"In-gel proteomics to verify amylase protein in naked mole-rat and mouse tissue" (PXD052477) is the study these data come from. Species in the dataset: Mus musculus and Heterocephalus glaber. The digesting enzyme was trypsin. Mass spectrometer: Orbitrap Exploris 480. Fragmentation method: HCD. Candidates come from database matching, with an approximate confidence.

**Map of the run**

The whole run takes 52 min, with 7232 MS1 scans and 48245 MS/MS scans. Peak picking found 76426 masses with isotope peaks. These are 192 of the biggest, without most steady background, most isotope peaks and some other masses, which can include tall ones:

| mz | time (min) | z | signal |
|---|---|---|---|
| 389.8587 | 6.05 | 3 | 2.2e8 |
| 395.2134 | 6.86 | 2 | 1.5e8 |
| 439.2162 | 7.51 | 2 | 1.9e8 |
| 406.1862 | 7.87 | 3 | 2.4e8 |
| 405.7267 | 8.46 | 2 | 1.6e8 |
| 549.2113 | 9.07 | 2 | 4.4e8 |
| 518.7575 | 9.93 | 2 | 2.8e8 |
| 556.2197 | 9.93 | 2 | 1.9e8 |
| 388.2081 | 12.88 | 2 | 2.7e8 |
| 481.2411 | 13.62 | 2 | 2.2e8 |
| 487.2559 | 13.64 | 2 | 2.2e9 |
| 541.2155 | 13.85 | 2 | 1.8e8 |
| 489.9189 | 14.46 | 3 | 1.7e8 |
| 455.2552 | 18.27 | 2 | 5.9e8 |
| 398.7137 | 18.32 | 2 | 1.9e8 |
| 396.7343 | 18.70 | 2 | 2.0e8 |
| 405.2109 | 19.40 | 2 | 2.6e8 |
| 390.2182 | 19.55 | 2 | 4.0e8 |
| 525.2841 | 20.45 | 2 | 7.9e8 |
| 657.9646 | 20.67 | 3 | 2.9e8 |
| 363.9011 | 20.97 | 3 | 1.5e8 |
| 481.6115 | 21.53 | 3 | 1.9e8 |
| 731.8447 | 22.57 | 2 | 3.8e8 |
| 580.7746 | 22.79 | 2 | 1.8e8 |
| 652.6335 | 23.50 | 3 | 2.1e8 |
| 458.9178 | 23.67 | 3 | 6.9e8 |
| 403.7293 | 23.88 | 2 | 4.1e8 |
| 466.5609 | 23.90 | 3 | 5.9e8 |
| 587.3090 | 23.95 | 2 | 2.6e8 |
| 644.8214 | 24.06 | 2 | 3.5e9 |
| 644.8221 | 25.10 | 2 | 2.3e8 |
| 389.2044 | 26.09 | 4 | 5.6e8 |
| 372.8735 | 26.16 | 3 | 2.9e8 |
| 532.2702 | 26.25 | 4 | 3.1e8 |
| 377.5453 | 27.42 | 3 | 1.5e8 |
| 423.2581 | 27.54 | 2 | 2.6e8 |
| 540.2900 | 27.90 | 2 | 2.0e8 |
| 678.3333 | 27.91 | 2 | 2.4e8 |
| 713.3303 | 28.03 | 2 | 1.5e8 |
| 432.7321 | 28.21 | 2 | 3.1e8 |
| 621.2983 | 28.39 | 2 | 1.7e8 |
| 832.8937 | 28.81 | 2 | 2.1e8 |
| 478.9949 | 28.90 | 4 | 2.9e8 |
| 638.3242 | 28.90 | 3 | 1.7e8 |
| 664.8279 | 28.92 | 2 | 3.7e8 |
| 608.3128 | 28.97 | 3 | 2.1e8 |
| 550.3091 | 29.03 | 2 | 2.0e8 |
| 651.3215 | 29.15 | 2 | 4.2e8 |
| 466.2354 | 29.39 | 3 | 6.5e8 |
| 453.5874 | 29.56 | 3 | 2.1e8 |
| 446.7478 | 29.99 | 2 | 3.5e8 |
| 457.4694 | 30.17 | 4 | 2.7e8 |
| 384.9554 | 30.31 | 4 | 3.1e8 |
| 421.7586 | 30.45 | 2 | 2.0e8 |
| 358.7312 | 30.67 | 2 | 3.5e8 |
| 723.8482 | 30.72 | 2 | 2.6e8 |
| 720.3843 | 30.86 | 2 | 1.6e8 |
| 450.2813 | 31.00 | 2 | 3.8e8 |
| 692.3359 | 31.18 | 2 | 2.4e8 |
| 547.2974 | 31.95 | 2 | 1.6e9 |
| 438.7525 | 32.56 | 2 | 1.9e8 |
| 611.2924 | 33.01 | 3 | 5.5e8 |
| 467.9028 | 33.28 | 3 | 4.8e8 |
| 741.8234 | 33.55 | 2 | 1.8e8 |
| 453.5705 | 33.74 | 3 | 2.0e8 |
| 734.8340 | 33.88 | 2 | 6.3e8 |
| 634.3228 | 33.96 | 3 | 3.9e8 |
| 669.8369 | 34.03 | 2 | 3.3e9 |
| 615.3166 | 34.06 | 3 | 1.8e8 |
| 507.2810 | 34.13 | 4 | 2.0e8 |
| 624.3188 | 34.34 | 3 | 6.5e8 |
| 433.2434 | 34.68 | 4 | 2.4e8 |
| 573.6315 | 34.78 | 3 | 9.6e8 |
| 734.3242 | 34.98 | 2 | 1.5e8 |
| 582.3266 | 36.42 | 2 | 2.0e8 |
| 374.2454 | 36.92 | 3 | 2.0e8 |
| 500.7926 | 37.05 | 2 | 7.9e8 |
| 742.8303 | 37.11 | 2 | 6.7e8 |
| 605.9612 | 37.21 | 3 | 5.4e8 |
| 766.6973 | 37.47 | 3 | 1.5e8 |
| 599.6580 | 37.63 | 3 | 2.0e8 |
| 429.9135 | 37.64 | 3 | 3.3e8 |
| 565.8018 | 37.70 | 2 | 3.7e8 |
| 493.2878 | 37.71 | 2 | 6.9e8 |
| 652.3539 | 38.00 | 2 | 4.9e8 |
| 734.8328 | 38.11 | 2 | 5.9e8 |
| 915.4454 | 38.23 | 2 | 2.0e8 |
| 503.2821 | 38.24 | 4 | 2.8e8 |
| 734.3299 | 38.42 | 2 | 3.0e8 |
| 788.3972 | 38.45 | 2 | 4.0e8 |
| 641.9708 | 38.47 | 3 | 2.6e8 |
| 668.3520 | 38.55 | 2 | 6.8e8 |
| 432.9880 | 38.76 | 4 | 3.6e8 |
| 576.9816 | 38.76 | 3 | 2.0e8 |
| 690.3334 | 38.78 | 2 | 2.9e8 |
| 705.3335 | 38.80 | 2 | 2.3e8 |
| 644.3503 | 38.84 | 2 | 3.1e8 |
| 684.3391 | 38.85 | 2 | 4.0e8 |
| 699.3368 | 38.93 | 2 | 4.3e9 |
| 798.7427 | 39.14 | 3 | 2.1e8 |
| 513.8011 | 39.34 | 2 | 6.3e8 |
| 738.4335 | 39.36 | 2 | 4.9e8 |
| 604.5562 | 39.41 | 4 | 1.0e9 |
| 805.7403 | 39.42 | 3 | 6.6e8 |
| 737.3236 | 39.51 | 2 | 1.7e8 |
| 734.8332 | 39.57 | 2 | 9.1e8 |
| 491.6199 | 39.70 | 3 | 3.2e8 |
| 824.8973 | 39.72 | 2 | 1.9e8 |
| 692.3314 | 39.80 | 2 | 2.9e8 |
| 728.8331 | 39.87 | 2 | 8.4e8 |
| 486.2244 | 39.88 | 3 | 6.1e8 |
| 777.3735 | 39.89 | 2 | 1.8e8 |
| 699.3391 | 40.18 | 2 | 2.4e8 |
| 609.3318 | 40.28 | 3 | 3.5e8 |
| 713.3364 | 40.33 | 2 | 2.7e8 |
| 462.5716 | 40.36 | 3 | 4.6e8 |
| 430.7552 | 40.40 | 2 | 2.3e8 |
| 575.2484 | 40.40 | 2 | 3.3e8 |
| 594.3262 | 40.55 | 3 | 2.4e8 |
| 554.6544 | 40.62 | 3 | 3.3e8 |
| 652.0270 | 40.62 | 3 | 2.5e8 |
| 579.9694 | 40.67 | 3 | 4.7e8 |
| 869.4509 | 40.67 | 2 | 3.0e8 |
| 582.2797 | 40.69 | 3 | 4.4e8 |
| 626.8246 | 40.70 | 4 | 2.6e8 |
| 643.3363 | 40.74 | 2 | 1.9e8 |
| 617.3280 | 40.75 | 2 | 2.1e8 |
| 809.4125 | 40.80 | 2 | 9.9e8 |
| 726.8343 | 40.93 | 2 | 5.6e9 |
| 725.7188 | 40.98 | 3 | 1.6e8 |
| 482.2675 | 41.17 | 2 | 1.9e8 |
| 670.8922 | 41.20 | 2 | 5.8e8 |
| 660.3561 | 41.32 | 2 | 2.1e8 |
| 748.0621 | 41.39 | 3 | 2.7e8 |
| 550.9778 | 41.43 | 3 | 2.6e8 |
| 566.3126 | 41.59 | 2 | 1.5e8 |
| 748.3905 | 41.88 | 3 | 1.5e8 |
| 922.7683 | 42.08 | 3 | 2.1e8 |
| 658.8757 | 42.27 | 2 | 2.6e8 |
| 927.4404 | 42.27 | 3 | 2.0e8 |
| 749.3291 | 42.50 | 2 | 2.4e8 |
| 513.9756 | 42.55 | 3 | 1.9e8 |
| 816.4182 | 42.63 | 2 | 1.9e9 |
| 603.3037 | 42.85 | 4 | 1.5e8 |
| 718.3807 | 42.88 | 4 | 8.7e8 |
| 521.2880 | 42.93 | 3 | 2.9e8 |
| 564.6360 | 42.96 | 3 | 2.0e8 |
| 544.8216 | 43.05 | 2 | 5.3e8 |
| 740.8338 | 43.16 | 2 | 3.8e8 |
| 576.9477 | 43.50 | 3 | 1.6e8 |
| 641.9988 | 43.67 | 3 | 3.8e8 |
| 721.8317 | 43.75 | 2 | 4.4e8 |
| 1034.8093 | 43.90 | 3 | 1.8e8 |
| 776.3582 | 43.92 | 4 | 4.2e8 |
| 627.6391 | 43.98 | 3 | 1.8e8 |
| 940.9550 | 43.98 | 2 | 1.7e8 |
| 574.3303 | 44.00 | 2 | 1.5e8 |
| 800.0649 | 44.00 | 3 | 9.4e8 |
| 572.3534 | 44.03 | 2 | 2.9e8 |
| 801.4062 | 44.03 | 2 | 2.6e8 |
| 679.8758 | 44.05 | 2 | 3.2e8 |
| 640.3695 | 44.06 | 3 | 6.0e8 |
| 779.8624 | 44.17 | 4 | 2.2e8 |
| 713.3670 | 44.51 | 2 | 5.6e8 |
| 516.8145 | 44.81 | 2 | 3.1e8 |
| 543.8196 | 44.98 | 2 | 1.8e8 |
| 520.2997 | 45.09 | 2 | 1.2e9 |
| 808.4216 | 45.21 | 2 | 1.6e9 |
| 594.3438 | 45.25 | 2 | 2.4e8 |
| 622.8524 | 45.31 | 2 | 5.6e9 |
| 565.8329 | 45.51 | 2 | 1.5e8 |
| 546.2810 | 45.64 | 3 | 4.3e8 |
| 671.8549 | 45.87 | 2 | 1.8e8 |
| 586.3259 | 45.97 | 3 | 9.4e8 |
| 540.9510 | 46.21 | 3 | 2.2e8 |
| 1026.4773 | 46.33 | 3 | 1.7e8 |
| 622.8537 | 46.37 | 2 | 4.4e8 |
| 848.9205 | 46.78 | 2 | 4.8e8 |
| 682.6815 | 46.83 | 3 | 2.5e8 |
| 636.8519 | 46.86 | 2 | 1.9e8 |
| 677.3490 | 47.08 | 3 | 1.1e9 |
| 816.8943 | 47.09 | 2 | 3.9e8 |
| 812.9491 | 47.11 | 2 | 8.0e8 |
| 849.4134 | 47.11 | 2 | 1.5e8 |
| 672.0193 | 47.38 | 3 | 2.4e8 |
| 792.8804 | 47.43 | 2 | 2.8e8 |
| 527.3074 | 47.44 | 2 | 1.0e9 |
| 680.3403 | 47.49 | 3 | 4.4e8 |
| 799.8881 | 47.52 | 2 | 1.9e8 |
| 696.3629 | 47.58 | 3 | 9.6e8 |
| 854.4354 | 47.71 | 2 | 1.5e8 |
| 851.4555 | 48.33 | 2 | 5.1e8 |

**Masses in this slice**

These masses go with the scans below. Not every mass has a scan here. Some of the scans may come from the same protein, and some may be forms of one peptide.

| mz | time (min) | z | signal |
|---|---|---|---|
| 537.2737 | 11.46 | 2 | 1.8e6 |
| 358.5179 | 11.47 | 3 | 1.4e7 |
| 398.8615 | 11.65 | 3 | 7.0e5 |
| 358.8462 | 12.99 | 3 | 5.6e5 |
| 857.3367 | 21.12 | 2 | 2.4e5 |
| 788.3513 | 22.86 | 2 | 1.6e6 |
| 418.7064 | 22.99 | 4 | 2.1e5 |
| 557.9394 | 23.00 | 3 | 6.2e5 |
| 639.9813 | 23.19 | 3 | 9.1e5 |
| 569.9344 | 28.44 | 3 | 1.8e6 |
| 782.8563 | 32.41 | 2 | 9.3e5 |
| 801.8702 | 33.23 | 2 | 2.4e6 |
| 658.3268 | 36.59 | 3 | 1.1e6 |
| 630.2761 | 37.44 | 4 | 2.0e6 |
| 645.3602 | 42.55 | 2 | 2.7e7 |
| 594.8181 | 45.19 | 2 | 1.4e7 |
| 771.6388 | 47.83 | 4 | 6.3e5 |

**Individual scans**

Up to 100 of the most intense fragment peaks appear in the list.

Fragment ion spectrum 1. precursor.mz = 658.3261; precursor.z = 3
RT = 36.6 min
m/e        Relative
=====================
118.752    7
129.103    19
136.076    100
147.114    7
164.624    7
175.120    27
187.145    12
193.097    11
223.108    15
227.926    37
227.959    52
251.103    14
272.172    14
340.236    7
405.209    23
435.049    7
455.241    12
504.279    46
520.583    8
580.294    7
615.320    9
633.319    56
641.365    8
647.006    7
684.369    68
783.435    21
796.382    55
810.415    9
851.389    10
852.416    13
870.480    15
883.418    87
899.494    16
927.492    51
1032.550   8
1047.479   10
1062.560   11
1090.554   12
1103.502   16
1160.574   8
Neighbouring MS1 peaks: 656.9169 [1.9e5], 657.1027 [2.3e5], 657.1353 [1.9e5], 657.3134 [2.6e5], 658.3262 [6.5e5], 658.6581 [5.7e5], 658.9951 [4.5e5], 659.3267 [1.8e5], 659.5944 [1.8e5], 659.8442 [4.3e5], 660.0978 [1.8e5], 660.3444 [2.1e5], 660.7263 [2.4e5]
Assigned peaks:
136.076	Imm-Y
175.120	y1
187.145	a2
223.108	int YS-CO
251.103	int YS
405.209	y3
455.241	b9-H2O 2+
504.279	y4
580.294	b11-H2O 2+
633.319	y5
684.369	b6
783.435	b7
796.382	y6
870.480	b8
883.418	y7
899.494	a9
927.492	b9
1062.560	a10
1090.554	b10
1103.502	y9
Peptide candidates:
- TIRTPDVSGYSYEVTER: 99%
From: Microtubule-associated protein 1B isoform X1 (Map1b, A0AAX6QCY7, Heterocephalus glaber)

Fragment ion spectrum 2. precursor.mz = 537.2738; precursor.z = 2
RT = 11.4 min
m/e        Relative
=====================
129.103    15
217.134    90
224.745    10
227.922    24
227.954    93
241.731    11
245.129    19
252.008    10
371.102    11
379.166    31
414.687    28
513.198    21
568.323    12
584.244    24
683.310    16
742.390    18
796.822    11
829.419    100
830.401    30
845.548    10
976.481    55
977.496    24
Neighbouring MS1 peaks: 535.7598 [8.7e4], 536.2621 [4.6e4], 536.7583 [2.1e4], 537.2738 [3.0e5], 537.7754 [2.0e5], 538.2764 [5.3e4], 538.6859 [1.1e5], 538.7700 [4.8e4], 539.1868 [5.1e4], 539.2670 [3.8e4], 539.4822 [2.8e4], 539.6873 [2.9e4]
Assigned peaks:
129.103	y1-H2O
217.134	a2
245.129	b2
379.166	b7 2+
414.687	b8 2+
568.323	y5
742.390	y7
829.419	y8
976.481	y9
Peptide candidates:
- PFSSSHNAVK: 99%
From: Creatine kinase B-type (Ckb, A0AAX6NU42, Heterocephalus glaber)

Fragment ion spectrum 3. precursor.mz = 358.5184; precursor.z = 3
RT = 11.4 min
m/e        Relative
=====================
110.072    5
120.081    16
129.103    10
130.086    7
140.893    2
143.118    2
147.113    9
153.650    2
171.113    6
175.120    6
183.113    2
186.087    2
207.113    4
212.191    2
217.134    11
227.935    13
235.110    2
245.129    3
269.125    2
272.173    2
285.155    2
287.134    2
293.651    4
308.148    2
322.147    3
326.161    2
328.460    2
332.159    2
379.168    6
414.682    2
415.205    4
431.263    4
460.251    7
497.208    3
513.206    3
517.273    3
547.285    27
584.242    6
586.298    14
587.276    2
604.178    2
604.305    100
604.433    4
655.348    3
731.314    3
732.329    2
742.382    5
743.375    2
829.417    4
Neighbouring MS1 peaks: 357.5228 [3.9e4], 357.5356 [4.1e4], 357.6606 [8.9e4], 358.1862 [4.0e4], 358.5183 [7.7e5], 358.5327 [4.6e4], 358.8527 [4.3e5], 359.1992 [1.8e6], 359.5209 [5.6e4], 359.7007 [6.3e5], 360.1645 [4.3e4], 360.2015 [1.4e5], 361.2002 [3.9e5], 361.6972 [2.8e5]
Same neutral mass as scan 2, at another charge and at about the same time. Shared peaks include that scan's b2, b7 2+, b8 2+, y7 and y8.
Assigned peaks:
110.072	Imm-H
120.081	Imm-F
129.103	y1-H2O
130.086	y1-NH3
147.113	y1
217.134	a2
245.129	b2
285.155	int NAV
322.147	b6 2+
332.159	b3
379.168	b7 2+
414.682	b8 2+
415.205	y8 2+
431.263	y4
655.348	y6
742.382	y7
829.417	y8
Peptide candidates:
- PFSSSHNAVK: 99%
From: Creatine kinase B-type (Ckb, A0AAX6NU42, Heterocephalus glaber)

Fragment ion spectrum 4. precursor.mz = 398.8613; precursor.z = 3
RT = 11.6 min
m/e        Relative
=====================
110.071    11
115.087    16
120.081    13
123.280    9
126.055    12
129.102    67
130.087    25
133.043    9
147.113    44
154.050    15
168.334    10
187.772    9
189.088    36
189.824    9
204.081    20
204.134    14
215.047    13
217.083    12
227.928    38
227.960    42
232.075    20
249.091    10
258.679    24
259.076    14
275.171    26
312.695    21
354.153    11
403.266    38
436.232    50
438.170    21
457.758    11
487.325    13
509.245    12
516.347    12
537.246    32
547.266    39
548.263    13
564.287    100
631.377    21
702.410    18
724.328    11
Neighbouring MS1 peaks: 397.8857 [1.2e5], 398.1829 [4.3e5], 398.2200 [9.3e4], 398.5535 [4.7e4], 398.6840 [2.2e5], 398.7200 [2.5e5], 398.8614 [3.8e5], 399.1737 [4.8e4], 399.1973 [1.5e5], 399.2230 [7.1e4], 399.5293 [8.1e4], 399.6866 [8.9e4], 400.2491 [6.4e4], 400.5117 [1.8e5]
Assigned peaks:
129.102	y1-H2O
130.087	y1-NH3
147.113	y1
189.088	a2
204.134	y2
217.083	b2
258.679	y5 2+
275.171	y3
403.266	y4
516.347	y5
631.377	y6
702.410	y7
Peptide candidates:
- SEM(+15.99)EADIKAGK: 99%
From: Protein PALS2 (Pals2, Q9JLB0, Mus musculus)

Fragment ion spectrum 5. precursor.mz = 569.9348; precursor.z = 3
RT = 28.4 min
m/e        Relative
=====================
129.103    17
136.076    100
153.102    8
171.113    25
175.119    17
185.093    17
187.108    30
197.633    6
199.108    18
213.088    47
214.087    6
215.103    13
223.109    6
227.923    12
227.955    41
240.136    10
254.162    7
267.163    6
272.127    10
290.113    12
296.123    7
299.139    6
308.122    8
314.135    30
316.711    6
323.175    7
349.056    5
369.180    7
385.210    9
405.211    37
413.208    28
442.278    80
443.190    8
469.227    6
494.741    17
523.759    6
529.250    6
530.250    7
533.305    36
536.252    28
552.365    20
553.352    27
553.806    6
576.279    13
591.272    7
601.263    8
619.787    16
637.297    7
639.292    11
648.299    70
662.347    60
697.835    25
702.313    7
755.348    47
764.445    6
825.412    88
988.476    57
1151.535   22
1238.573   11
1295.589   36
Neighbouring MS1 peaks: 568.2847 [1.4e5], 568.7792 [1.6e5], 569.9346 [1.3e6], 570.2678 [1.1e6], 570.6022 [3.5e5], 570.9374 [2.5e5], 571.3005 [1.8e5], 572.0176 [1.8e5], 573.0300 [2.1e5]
Assigned peaks:
136.076	Imm-Y
171.113	a2
175.119	y1
185.093	int PD-CO
187.108	int DV-CO
199.108	b2
213.088	int PD
215.103	int DV
272.127	int DVG
290.113	int GSY-H2O
296.123	b3-H2O
308.122	int GSY
314.135	b3
369.180	int PDVG
385.210	a4
405.211	y3
413.208	b4
494.741	y7 2+
533.305	y4
536.252	y13 3+
576.279	y8 2+
619.787	y9 2+
639.292	y10-H2O 2+
648.299	y10 2+
662.347	y5
697.835	y11 2+
702.313	b7-H2O
755.348	y12 2+
825.412	y6
988.476	y7
1151.535	y8
1238.573	y9
1295.589	y10
Peptide candidates:
- TPDVGSYYYEKTER: 99%
From: Microtubule-associated protein 1B isoform X1 (Map1b, A0AAX6QCY7, Heterocephalus glaber)

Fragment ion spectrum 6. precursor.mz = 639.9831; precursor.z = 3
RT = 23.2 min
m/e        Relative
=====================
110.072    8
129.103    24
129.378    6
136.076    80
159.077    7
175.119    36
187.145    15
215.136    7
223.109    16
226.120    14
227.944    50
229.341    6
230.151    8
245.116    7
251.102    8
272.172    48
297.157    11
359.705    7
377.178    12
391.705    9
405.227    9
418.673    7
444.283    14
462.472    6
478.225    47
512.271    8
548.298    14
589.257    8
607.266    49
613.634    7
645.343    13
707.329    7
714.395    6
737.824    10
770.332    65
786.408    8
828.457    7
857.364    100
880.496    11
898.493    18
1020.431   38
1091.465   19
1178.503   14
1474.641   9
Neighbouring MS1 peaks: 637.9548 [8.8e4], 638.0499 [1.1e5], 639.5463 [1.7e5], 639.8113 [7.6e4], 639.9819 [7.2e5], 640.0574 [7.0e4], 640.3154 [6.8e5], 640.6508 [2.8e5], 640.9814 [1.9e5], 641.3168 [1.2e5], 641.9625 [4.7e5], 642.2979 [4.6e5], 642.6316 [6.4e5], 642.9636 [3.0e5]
Assigned peaks:
136.076	Imm-Y
159.077	int AS
175.119	y1
187.145	a2
215.136	b2
223.109	int YS-CO
226.120	int PQ
230.151	int TK
251.102	int YS
297.157	int PQA
377.178	y3
405.227	b8-H2O 2+
444.283	b4
478.225	y4
589.257	y5-H2O
607.266	y5
737.824	y13 2+
770.332	y6
857.364	y7
880.496	b9-H2O
898.493	b9
1020.431	y8
1091.465	y9
1178.503	y10
1474.641	y13
Peptide candidates:
- ITKTPQASAYSYETSDR: 90%
From: Microtubule-associated protein 1B isoform X1 (Map1b, A0AAX6QCY7, Heterocephalus glaber)

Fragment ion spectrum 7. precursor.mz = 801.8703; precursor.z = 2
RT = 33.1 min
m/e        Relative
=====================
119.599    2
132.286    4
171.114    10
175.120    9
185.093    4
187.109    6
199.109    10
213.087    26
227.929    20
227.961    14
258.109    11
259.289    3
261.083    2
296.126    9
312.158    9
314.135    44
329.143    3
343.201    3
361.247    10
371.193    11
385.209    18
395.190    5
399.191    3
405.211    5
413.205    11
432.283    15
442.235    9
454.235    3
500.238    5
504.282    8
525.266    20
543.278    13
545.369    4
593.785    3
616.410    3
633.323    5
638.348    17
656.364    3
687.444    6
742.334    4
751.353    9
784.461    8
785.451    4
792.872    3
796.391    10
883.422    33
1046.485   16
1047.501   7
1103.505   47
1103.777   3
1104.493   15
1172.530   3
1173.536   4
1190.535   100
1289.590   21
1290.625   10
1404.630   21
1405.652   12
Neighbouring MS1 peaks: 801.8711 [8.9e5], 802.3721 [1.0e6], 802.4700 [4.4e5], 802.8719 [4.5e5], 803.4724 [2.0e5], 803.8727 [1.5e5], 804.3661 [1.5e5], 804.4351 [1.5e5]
Compared with scan 1, the neutral mass is about 370.23 Da lighter. Recurring here: that scan's y1, y3, y4, y5, y6, y7 and y9. Moved by the same mass: scan 1's b6 to 314.135 (b3 here), b7 to 413.205 (b4 here), b8 to 500.238 (b5 here).
Assigned peaks:
171.114	a2
175.120	y1
185.093	int PD-CO
187.109	int VS
199.109	b2
213.087	int PD
296.126	b3-H2O
312.158	int PDV
314.135	b3
385.209	a4
395.190	b4-H2O
399.191	int PDVS
405.211	y3
413.205	b4
500.238	b5
504.282	y4
633.323	y5
742.334	y13-H2O 2+
751.353	y13 2+
792.872	parent-H2O 2+
796.391	y6
883.422	y7
1046.485	y8
1103.505	y9
1172.530	y10-H2O
1173.536	y10-H2O M+1
1190.535	y10
1289.590	y11
1404.630	y12
Peptide candidates:
- TPDVSGYSYEVTER: 99%
From: Microtubule-associated protein 1B isoform X1 (Map1b, A0AAX6QCY7, Heterocephalus glaber)

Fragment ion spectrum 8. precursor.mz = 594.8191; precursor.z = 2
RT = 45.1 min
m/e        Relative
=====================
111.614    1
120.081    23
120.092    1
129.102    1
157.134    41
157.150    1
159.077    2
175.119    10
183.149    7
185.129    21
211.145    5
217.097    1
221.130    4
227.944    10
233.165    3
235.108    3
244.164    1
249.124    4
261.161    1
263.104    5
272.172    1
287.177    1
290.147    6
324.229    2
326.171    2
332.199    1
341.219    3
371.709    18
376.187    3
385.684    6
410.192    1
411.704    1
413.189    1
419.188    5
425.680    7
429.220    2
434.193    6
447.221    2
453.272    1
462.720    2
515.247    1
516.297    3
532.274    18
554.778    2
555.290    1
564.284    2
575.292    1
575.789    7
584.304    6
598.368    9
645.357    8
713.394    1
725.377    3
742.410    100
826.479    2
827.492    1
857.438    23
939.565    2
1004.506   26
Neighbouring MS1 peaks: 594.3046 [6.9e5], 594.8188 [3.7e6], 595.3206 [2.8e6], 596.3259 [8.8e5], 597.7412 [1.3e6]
Assigned peaks:
120.081	Imm-F
157.134	a2
175.119	y1
183.149	int PI-CO
185.129	b2
211.145	int PI
233.165	int LF-CO
235.108	int FD-CO
261.161	int LF
263.104	int FD
290.147	y2
324.229	int PII
326.171	int DPI
332.199	b3
371.709	y6 2+
376.187	int LFD
419.188	y3
429.220	y7 2+
447.221	b4
453.272	int PIIE
515.247	y4-NH3
532.274	y4
645.357	y5
725.377	y6-NH3
742.410	y6
857.438	y7
1004.506	y8
Peptide candidates:
- ALFDPIIEDR: 99%
From: Creatine kinase B-type (Ckb, A0AAX6NU42, Heterocephalus glaber)

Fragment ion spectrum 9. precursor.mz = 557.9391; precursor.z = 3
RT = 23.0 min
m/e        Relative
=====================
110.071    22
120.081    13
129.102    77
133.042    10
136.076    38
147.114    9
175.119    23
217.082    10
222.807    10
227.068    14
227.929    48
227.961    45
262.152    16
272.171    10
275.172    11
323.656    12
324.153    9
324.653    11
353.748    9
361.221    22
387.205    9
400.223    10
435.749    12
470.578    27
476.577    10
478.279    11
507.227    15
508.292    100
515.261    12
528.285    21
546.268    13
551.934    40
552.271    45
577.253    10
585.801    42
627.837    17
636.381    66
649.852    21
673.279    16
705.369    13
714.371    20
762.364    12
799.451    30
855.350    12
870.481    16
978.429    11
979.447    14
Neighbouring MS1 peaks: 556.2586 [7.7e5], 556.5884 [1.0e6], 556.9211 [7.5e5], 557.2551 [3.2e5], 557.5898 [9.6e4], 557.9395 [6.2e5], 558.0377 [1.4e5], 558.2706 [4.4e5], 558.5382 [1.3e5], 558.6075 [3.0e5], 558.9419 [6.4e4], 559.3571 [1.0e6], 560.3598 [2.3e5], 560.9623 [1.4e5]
Assigned peaks:
120.081	Imm-F
136.076	Imm-Y
175.119	y1
217.082	a2
227.068	b2-H2O
262.152	y2
361.221	y3
400.223	y6 2+
435.749	y7 2+
508.292	y4
528.285	y9 2+
551.934	parent-H2O 3+
552.271	parent-NH3 3+
585.801	y10 2+
636.381	y5
649.852	y11 2+
705.369	y12-H2O 2+
714.371	y12 2+
799.451	y6
855.350	b8-H2O
870.481	y7
Peptide candidates:
- EDEKDGQAYKFVSR: 99%
From: Protein PALS2 (Pals2, Q9JLB0, Mus musculus)

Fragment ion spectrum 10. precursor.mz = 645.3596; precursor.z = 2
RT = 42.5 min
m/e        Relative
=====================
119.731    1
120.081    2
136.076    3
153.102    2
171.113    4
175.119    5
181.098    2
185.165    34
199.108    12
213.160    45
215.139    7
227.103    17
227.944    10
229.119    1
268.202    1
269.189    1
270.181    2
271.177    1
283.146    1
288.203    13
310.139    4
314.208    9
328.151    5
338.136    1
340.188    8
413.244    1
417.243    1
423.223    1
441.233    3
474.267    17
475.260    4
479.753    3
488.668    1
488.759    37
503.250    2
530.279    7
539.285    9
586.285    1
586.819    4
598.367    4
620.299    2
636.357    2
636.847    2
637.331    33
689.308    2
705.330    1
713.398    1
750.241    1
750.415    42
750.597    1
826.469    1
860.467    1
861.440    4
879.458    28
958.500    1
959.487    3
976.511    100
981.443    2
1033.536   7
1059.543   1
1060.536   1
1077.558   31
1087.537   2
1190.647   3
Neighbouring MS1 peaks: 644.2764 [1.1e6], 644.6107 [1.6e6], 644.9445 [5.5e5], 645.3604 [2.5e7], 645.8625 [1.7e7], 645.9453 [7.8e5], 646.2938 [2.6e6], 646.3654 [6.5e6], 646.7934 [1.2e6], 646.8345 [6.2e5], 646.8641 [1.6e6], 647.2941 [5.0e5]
Assigned peaks:
136.076	Imm-Y
171.113	int TP-CO
175.119	y1
181.098	int TP-H2O
185.165	a2
199.108	int TP
213.160	b2
215.139	int LT
227.103	int PE
271.177	y2-NH3
288.203	y2
310.139	int TPE-H2O
314.208	b3
328.151	int TPE
340.188	int PEL
417.243	y3
441.233	int LTPE
474.267	y4
479.753	y8-H2O 2+
488.759	y8 2+
503.250	int PELY
530.279	y9-H2O 2+
539.285	y9 2+
586.819	y10-H2O 2+
620.299	y5-NH3
636.357	parent-H2O 2+
636.847	parent-NH3 2+
637.331	y5
750.415	y6
861.440	y7-H2O
879.458	y7
958.500	y8-H2O
959.487	y8-NH3
976.511	y8
1059.543	y9-H2O
1060.536	y9-NH3
1077.558	y9
1190.647	y10
Peptide candidates:
- VLTPELYGELR: 99%
From: Creatine kinase B-type (Ckb, A0AAX6NU42, Heterocephalus glaber)

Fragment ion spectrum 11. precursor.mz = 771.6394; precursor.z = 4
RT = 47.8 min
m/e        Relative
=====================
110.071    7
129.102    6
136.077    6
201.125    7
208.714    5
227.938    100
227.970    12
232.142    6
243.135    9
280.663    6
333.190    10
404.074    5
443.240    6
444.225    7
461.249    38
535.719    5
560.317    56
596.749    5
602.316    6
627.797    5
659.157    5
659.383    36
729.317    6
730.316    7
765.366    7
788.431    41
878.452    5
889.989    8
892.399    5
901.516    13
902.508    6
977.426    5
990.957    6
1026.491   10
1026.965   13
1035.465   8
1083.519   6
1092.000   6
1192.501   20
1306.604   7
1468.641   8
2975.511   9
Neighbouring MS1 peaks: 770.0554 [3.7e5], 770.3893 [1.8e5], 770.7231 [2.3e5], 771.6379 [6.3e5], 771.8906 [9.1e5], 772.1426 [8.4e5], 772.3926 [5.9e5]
Assigned peaks:
110.071	Imm-H
136.077	Imm-Y
201.125	int SI
232.142	y2
243.135	int LE
280.663	y5 2+
333.190	y3
443.240	y4-H2O
444.225	y4-NH3
461.249	y4
560.317	y5
596.749	b10 2+
659.383	y6
729.317	b6
788.431	y7
889.989	y16 2+
892.399	b7
901.516	y8
1026.491	b18-H2O 2+
1026.965	b18-NH3 2+
1035.465	b18 2+
1083.519	b19-NH3 2+
1192.501	b10
1468.641	b12
Peptide candidates:
- YLEHGEYEGNLYGTKIDSILEVVQTGR: 99%
From: Protein PALS2 (Pals2, Q9JLB0, Mus musculus)

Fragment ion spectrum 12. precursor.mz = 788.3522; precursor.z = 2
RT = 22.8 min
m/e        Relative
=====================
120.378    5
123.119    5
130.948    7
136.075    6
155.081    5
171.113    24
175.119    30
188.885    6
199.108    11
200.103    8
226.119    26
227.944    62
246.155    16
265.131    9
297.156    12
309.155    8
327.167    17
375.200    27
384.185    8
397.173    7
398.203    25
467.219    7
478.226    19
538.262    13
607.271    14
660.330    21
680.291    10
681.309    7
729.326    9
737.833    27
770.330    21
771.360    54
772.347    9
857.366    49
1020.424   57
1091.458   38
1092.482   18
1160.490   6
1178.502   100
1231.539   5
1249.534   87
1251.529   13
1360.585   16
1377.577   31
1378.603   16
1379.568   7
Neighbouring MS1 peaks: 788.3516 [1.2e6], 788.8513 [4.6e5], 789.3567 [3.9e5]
Relative to scan 6, the neutral mass is about 342.24 Da lighter. Recurring here: that scan's y4, y5, y6, y7, y8, y9, y10 and y13 2+.
Assigned peaks:
136.075	Imm-Y
171.113	a2
175.119	y1
199.108	b2
200.103	int QA
226.119	int PQ
297.156	int PQA
309.155	b3-H2O
327.167	b3
384.185	int PQAS
398.203	b4
467.219	b5-H2O
478.226	y4
538.262	b6-H2O
607.271	y5
680.291	y12-H2O 2+
729.326	y13-NH3 2+
737.833	y13 2+
770.330	y6
857.366	y7
1020.424	y8
1091.458	y9
1160.490	y10-H2O
1178.502	y10
1231.539	y11-H2O
1249.534	y11
1360.585	y12-NH3
1377.577	y12
Peptide candidates:
- TPQASAYSYETSDR: 99%
From: Microtubule-associated protein 1B isoform X1 (Map1b, A0AAX6QCY7, Heterocephalus glaber)

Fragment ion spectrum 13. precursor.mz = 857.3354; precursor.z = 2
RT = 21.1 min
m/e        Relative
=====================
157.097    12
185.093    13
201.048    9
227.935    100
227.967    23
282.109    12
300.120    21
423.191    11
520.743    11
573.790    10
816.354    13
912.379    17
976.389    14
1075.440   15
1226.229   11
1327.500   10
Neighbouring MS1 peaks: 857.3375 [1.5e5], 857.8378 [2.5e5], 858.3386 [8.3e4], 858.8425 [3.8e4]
Assigned peaks:
157.097	a2
185.093	b2
282.109	b3-H2O
300.120	b3
423.191	y3
816.354	y6
912.379	y7-CH4SO
976.389	y7
1075.440	y8-CH4SO
1327.500	y10
Peptide candidates:
- SPDSSTYC(+57.02)YETM(+15.99)EK: 90%
From: Microtubule-associated protein 1B isoform X1 (Map1b, A0AAX6QCY7, Heterocephalus glaber)

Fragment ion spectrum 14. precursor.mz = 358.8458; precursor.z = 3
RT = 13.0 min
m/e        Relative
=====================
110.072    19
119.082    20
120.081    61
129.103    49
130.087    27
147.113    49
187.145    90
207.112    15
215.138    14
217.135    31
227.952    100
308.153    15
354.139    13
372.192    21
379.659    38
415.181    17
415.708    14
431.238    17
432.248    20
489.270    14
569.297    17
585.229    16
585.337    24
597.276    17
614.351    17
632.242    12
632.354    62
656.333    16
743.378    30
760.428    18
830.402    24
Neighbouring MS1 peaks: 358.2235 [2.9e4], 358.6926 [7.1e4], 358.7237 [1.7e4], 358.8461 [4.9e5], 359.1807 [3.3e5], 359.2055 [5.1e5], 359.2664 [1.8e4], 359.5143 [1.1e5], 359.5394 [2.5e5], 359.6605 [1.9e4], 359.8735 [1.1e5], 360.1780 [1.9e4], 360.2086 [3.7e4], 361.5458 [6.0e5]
Compared with scan 3, this peptide measures about 0.98 Da heavier. Shared peaks include that scan's y1. Moved by the same mass, divided by the ion's charge: scan 3's b7 2+ to 379.659, b8 2+ to 415.181, y4 to 432.248, y6 to 656.333, y7 to 743.378.
Assigned peaks:
110.072	Imm-H
120.081	Imm-F
129.103	y1-H2O
130.087	y1-NH3
147.113	y1
217.135	a2
372.192	y7 2+
379.659	b7 2+
415.181	b8 2+
415.708	y8 2+
432.248	y4
569.297	y5
656.333	y6
743.378	y7
830.402	y8
Peptide candidates:
- PFSSSHN(+0.98)AVK: 98%
From: Creatine kinase B-type (Ckb, A0AAX6NU42, Heterocephalus glaber)

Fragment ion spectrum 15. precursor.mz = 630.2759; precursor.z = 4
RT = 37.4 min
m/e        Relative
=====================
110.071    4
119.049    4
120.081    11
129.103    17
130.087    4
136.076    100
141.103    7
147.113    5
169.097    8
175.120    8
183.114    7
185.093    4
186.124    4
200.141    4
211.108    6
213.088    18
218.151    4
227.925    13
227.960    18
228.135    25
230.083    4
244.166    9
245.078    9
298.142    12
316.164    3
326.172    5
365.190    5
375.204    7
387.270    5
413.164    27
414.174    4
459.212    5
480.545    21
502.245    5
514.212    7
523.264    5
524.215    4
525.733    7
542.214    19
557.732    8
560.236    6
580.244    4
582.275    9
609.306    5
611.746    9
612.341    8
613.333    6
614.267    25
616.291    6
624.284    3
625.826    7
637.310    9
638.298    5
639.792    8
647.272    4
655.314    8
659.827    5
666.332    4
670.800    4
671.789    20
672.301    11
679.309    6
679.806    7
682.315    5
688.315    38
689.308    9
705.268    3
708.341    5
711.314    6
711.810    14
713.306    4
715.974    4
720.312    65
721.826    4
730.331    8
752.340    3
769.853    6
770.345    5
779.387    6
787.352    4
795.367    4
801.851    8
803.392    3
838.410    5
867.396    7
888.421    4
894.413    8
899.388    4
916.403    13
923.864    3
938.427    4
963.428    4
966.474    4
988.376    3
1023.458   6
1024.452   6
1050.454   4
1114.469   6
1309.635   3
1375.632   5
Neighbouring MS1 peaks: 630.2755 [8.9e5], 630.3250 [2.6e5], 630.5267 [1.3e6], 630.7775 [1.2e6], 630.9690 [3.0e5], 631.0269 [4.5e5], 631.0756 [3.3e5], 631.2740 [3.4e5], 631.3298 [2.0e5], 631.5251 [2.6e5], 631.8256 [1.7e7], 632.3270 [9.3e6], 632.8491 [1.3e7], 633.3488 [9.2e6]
Assigned peaks:
110.071	Imm-H
120.081	Imm-F
129.103	y1-H2O
130.087	y1-NH3
136.076	Imm-Y
141.103	int PA-CO
147.113	y1
169.097	int PA
185.093	int PD-CO
200.141	a2
211.108	b2-NH3
213.088	int PD
218.151	y2
228.135	b2
245.078	int ED
298.142	int PAE
316.164	int FPA
326.172	int PDL
365.190	y3
375.204	b3
480.545	y12 3+
502.245	y4
514.212	y8 2+
525.733	y9-CH4SO 2+
542.214	int PAEDE
557.732	y9 2+
582.275	y10-CH4SO 2+
614.267	y10 2+
616.291	y5
655.314	b6-NH3
666.332	y6-CH4SO
671.789	y11 2+
688.315	y12-CH4SO 2+
711.314	y12-H2O 2+
711.810	y12-NH3 2+
713.306	y6-NH3
720.312	y12 2+
730.331	y6
770.345	b7-NH3
787.352	b7
801.851	y13 2+
803.392	y7-CH4SO
867.396	y7
899.388	b8-NH3
916.403	b8
923.864	y15 2+
963.428	y8-CH4SO
1050.454	y9-CH4SO
1114.469	y9
Peptide candidates:
- LNFPAEDEYPDLSC(+57.02)HNNHM(+15.99)AK: 99%
From: Creatine kinase B-type (Ckb, A0AAX6NU42, Heterocephalus glaber)

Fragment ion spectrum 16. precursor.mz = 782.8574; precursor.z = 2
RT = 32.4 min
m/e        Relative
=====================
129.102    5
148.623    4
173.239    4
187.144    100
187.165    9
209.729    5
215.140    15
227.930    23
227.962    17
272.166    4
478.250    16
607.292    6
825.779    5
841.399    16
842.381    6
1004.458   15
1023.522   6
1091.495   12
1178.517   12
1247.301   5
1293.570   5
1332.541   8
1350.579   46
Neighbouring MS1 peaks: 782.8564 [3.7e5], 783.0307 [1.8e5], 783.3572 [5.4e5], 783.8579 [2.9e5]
Assigned peaks:
129.102	y1-H2O
187.144	a2
215.140	b2
272.166	b3
478.250	y4
607.292	y5
841.399	y7
1004.458	y8
1091.495	y9
1178.517	y10
1293.570	y11
1332.541	y12-H2O
1350.579	y12
Peptide candidates:
- TIGDSSYSFETTEK: 99%
From: Microtubule-associated protein 1B isoform X1 (Map1b, A0AAX6QCY7, Heterocephalus glaber)

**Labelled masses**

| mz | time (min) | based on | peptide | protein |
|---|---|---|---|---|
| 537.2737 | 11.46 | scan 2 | PFSSSHNAVK | Ckb |
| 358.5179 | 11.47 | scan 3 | PFSSSHNAVK | Ckb |
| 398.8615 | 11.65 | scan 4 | SEM(+15.99)EADIKAGK | Pals2 |
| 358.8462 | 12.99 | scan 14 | PFSSSHN(+0.98)AVK | Ckb |
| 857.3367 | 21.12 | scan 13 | SPDSSTYC(+57.02)YETM(+15.99)EK | Map1b |
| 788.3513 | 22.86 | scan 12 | TPQASAYSYETSDR | Map1b |
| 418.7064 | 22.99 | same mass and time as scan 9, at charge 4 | EDEKDGQAYKFVSR | Pals2 |
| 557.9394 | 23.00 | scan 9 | EDEKDGQAYKFVSR | Pals2 |
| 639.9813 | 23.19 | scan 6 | ITKTPQASAYSYETSDR | Map1b |
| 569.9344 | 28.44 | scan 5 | TPDVGSYYYEKTER | Map1b |
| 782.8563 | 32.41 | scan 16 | TIGDSSYSFETTEK | Map1b |
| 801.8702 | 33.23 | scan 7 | TPDVSGYSYEVTER | Map1b |
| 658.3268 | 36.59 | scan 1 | TIRTPDVSGYSYEVTER | Map1b |
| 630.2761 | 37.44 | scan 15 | LNFPAEDEYPDLSC(+57.02)HNNHM(+15.99)AK | Ckb |
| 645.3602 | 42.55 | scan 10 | VLTPELYGELR | Ckb |
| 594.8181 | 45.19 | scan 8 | ALFDPIIEDR | Ckb |
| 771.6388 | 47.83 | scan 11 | YLEHGEYEGNLYGTKIDSILEVVQTGR | Pals2 |

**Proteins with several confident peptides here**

- Scans 1, 5, 6, 7, 12, 13 and 16: 7 peptides of Microtubule-associated protein 1B isoform X1 (Map1b, A0AAX6QCY7, Heterocephalus glaber). These scans cover residues 1898-1911, 1962-1978, 1999-2012 and 2033-2063 of its 2465 residues.
- Scans 2, 3, 8, 10, 14 and 15: 4 peptides of Creatine kinase B-type (Ckb, A0AAX6NU42, Heterocephalus glaber). These scans cover residues 2-43 and 87-96 of its 381 residues.
- Scans 4, 9 and 11: 3 peptides of Protein PALS2 (Pals2, Q9JLB0, Mus musculus). These scans cover residues 392-443 of its 553 residues.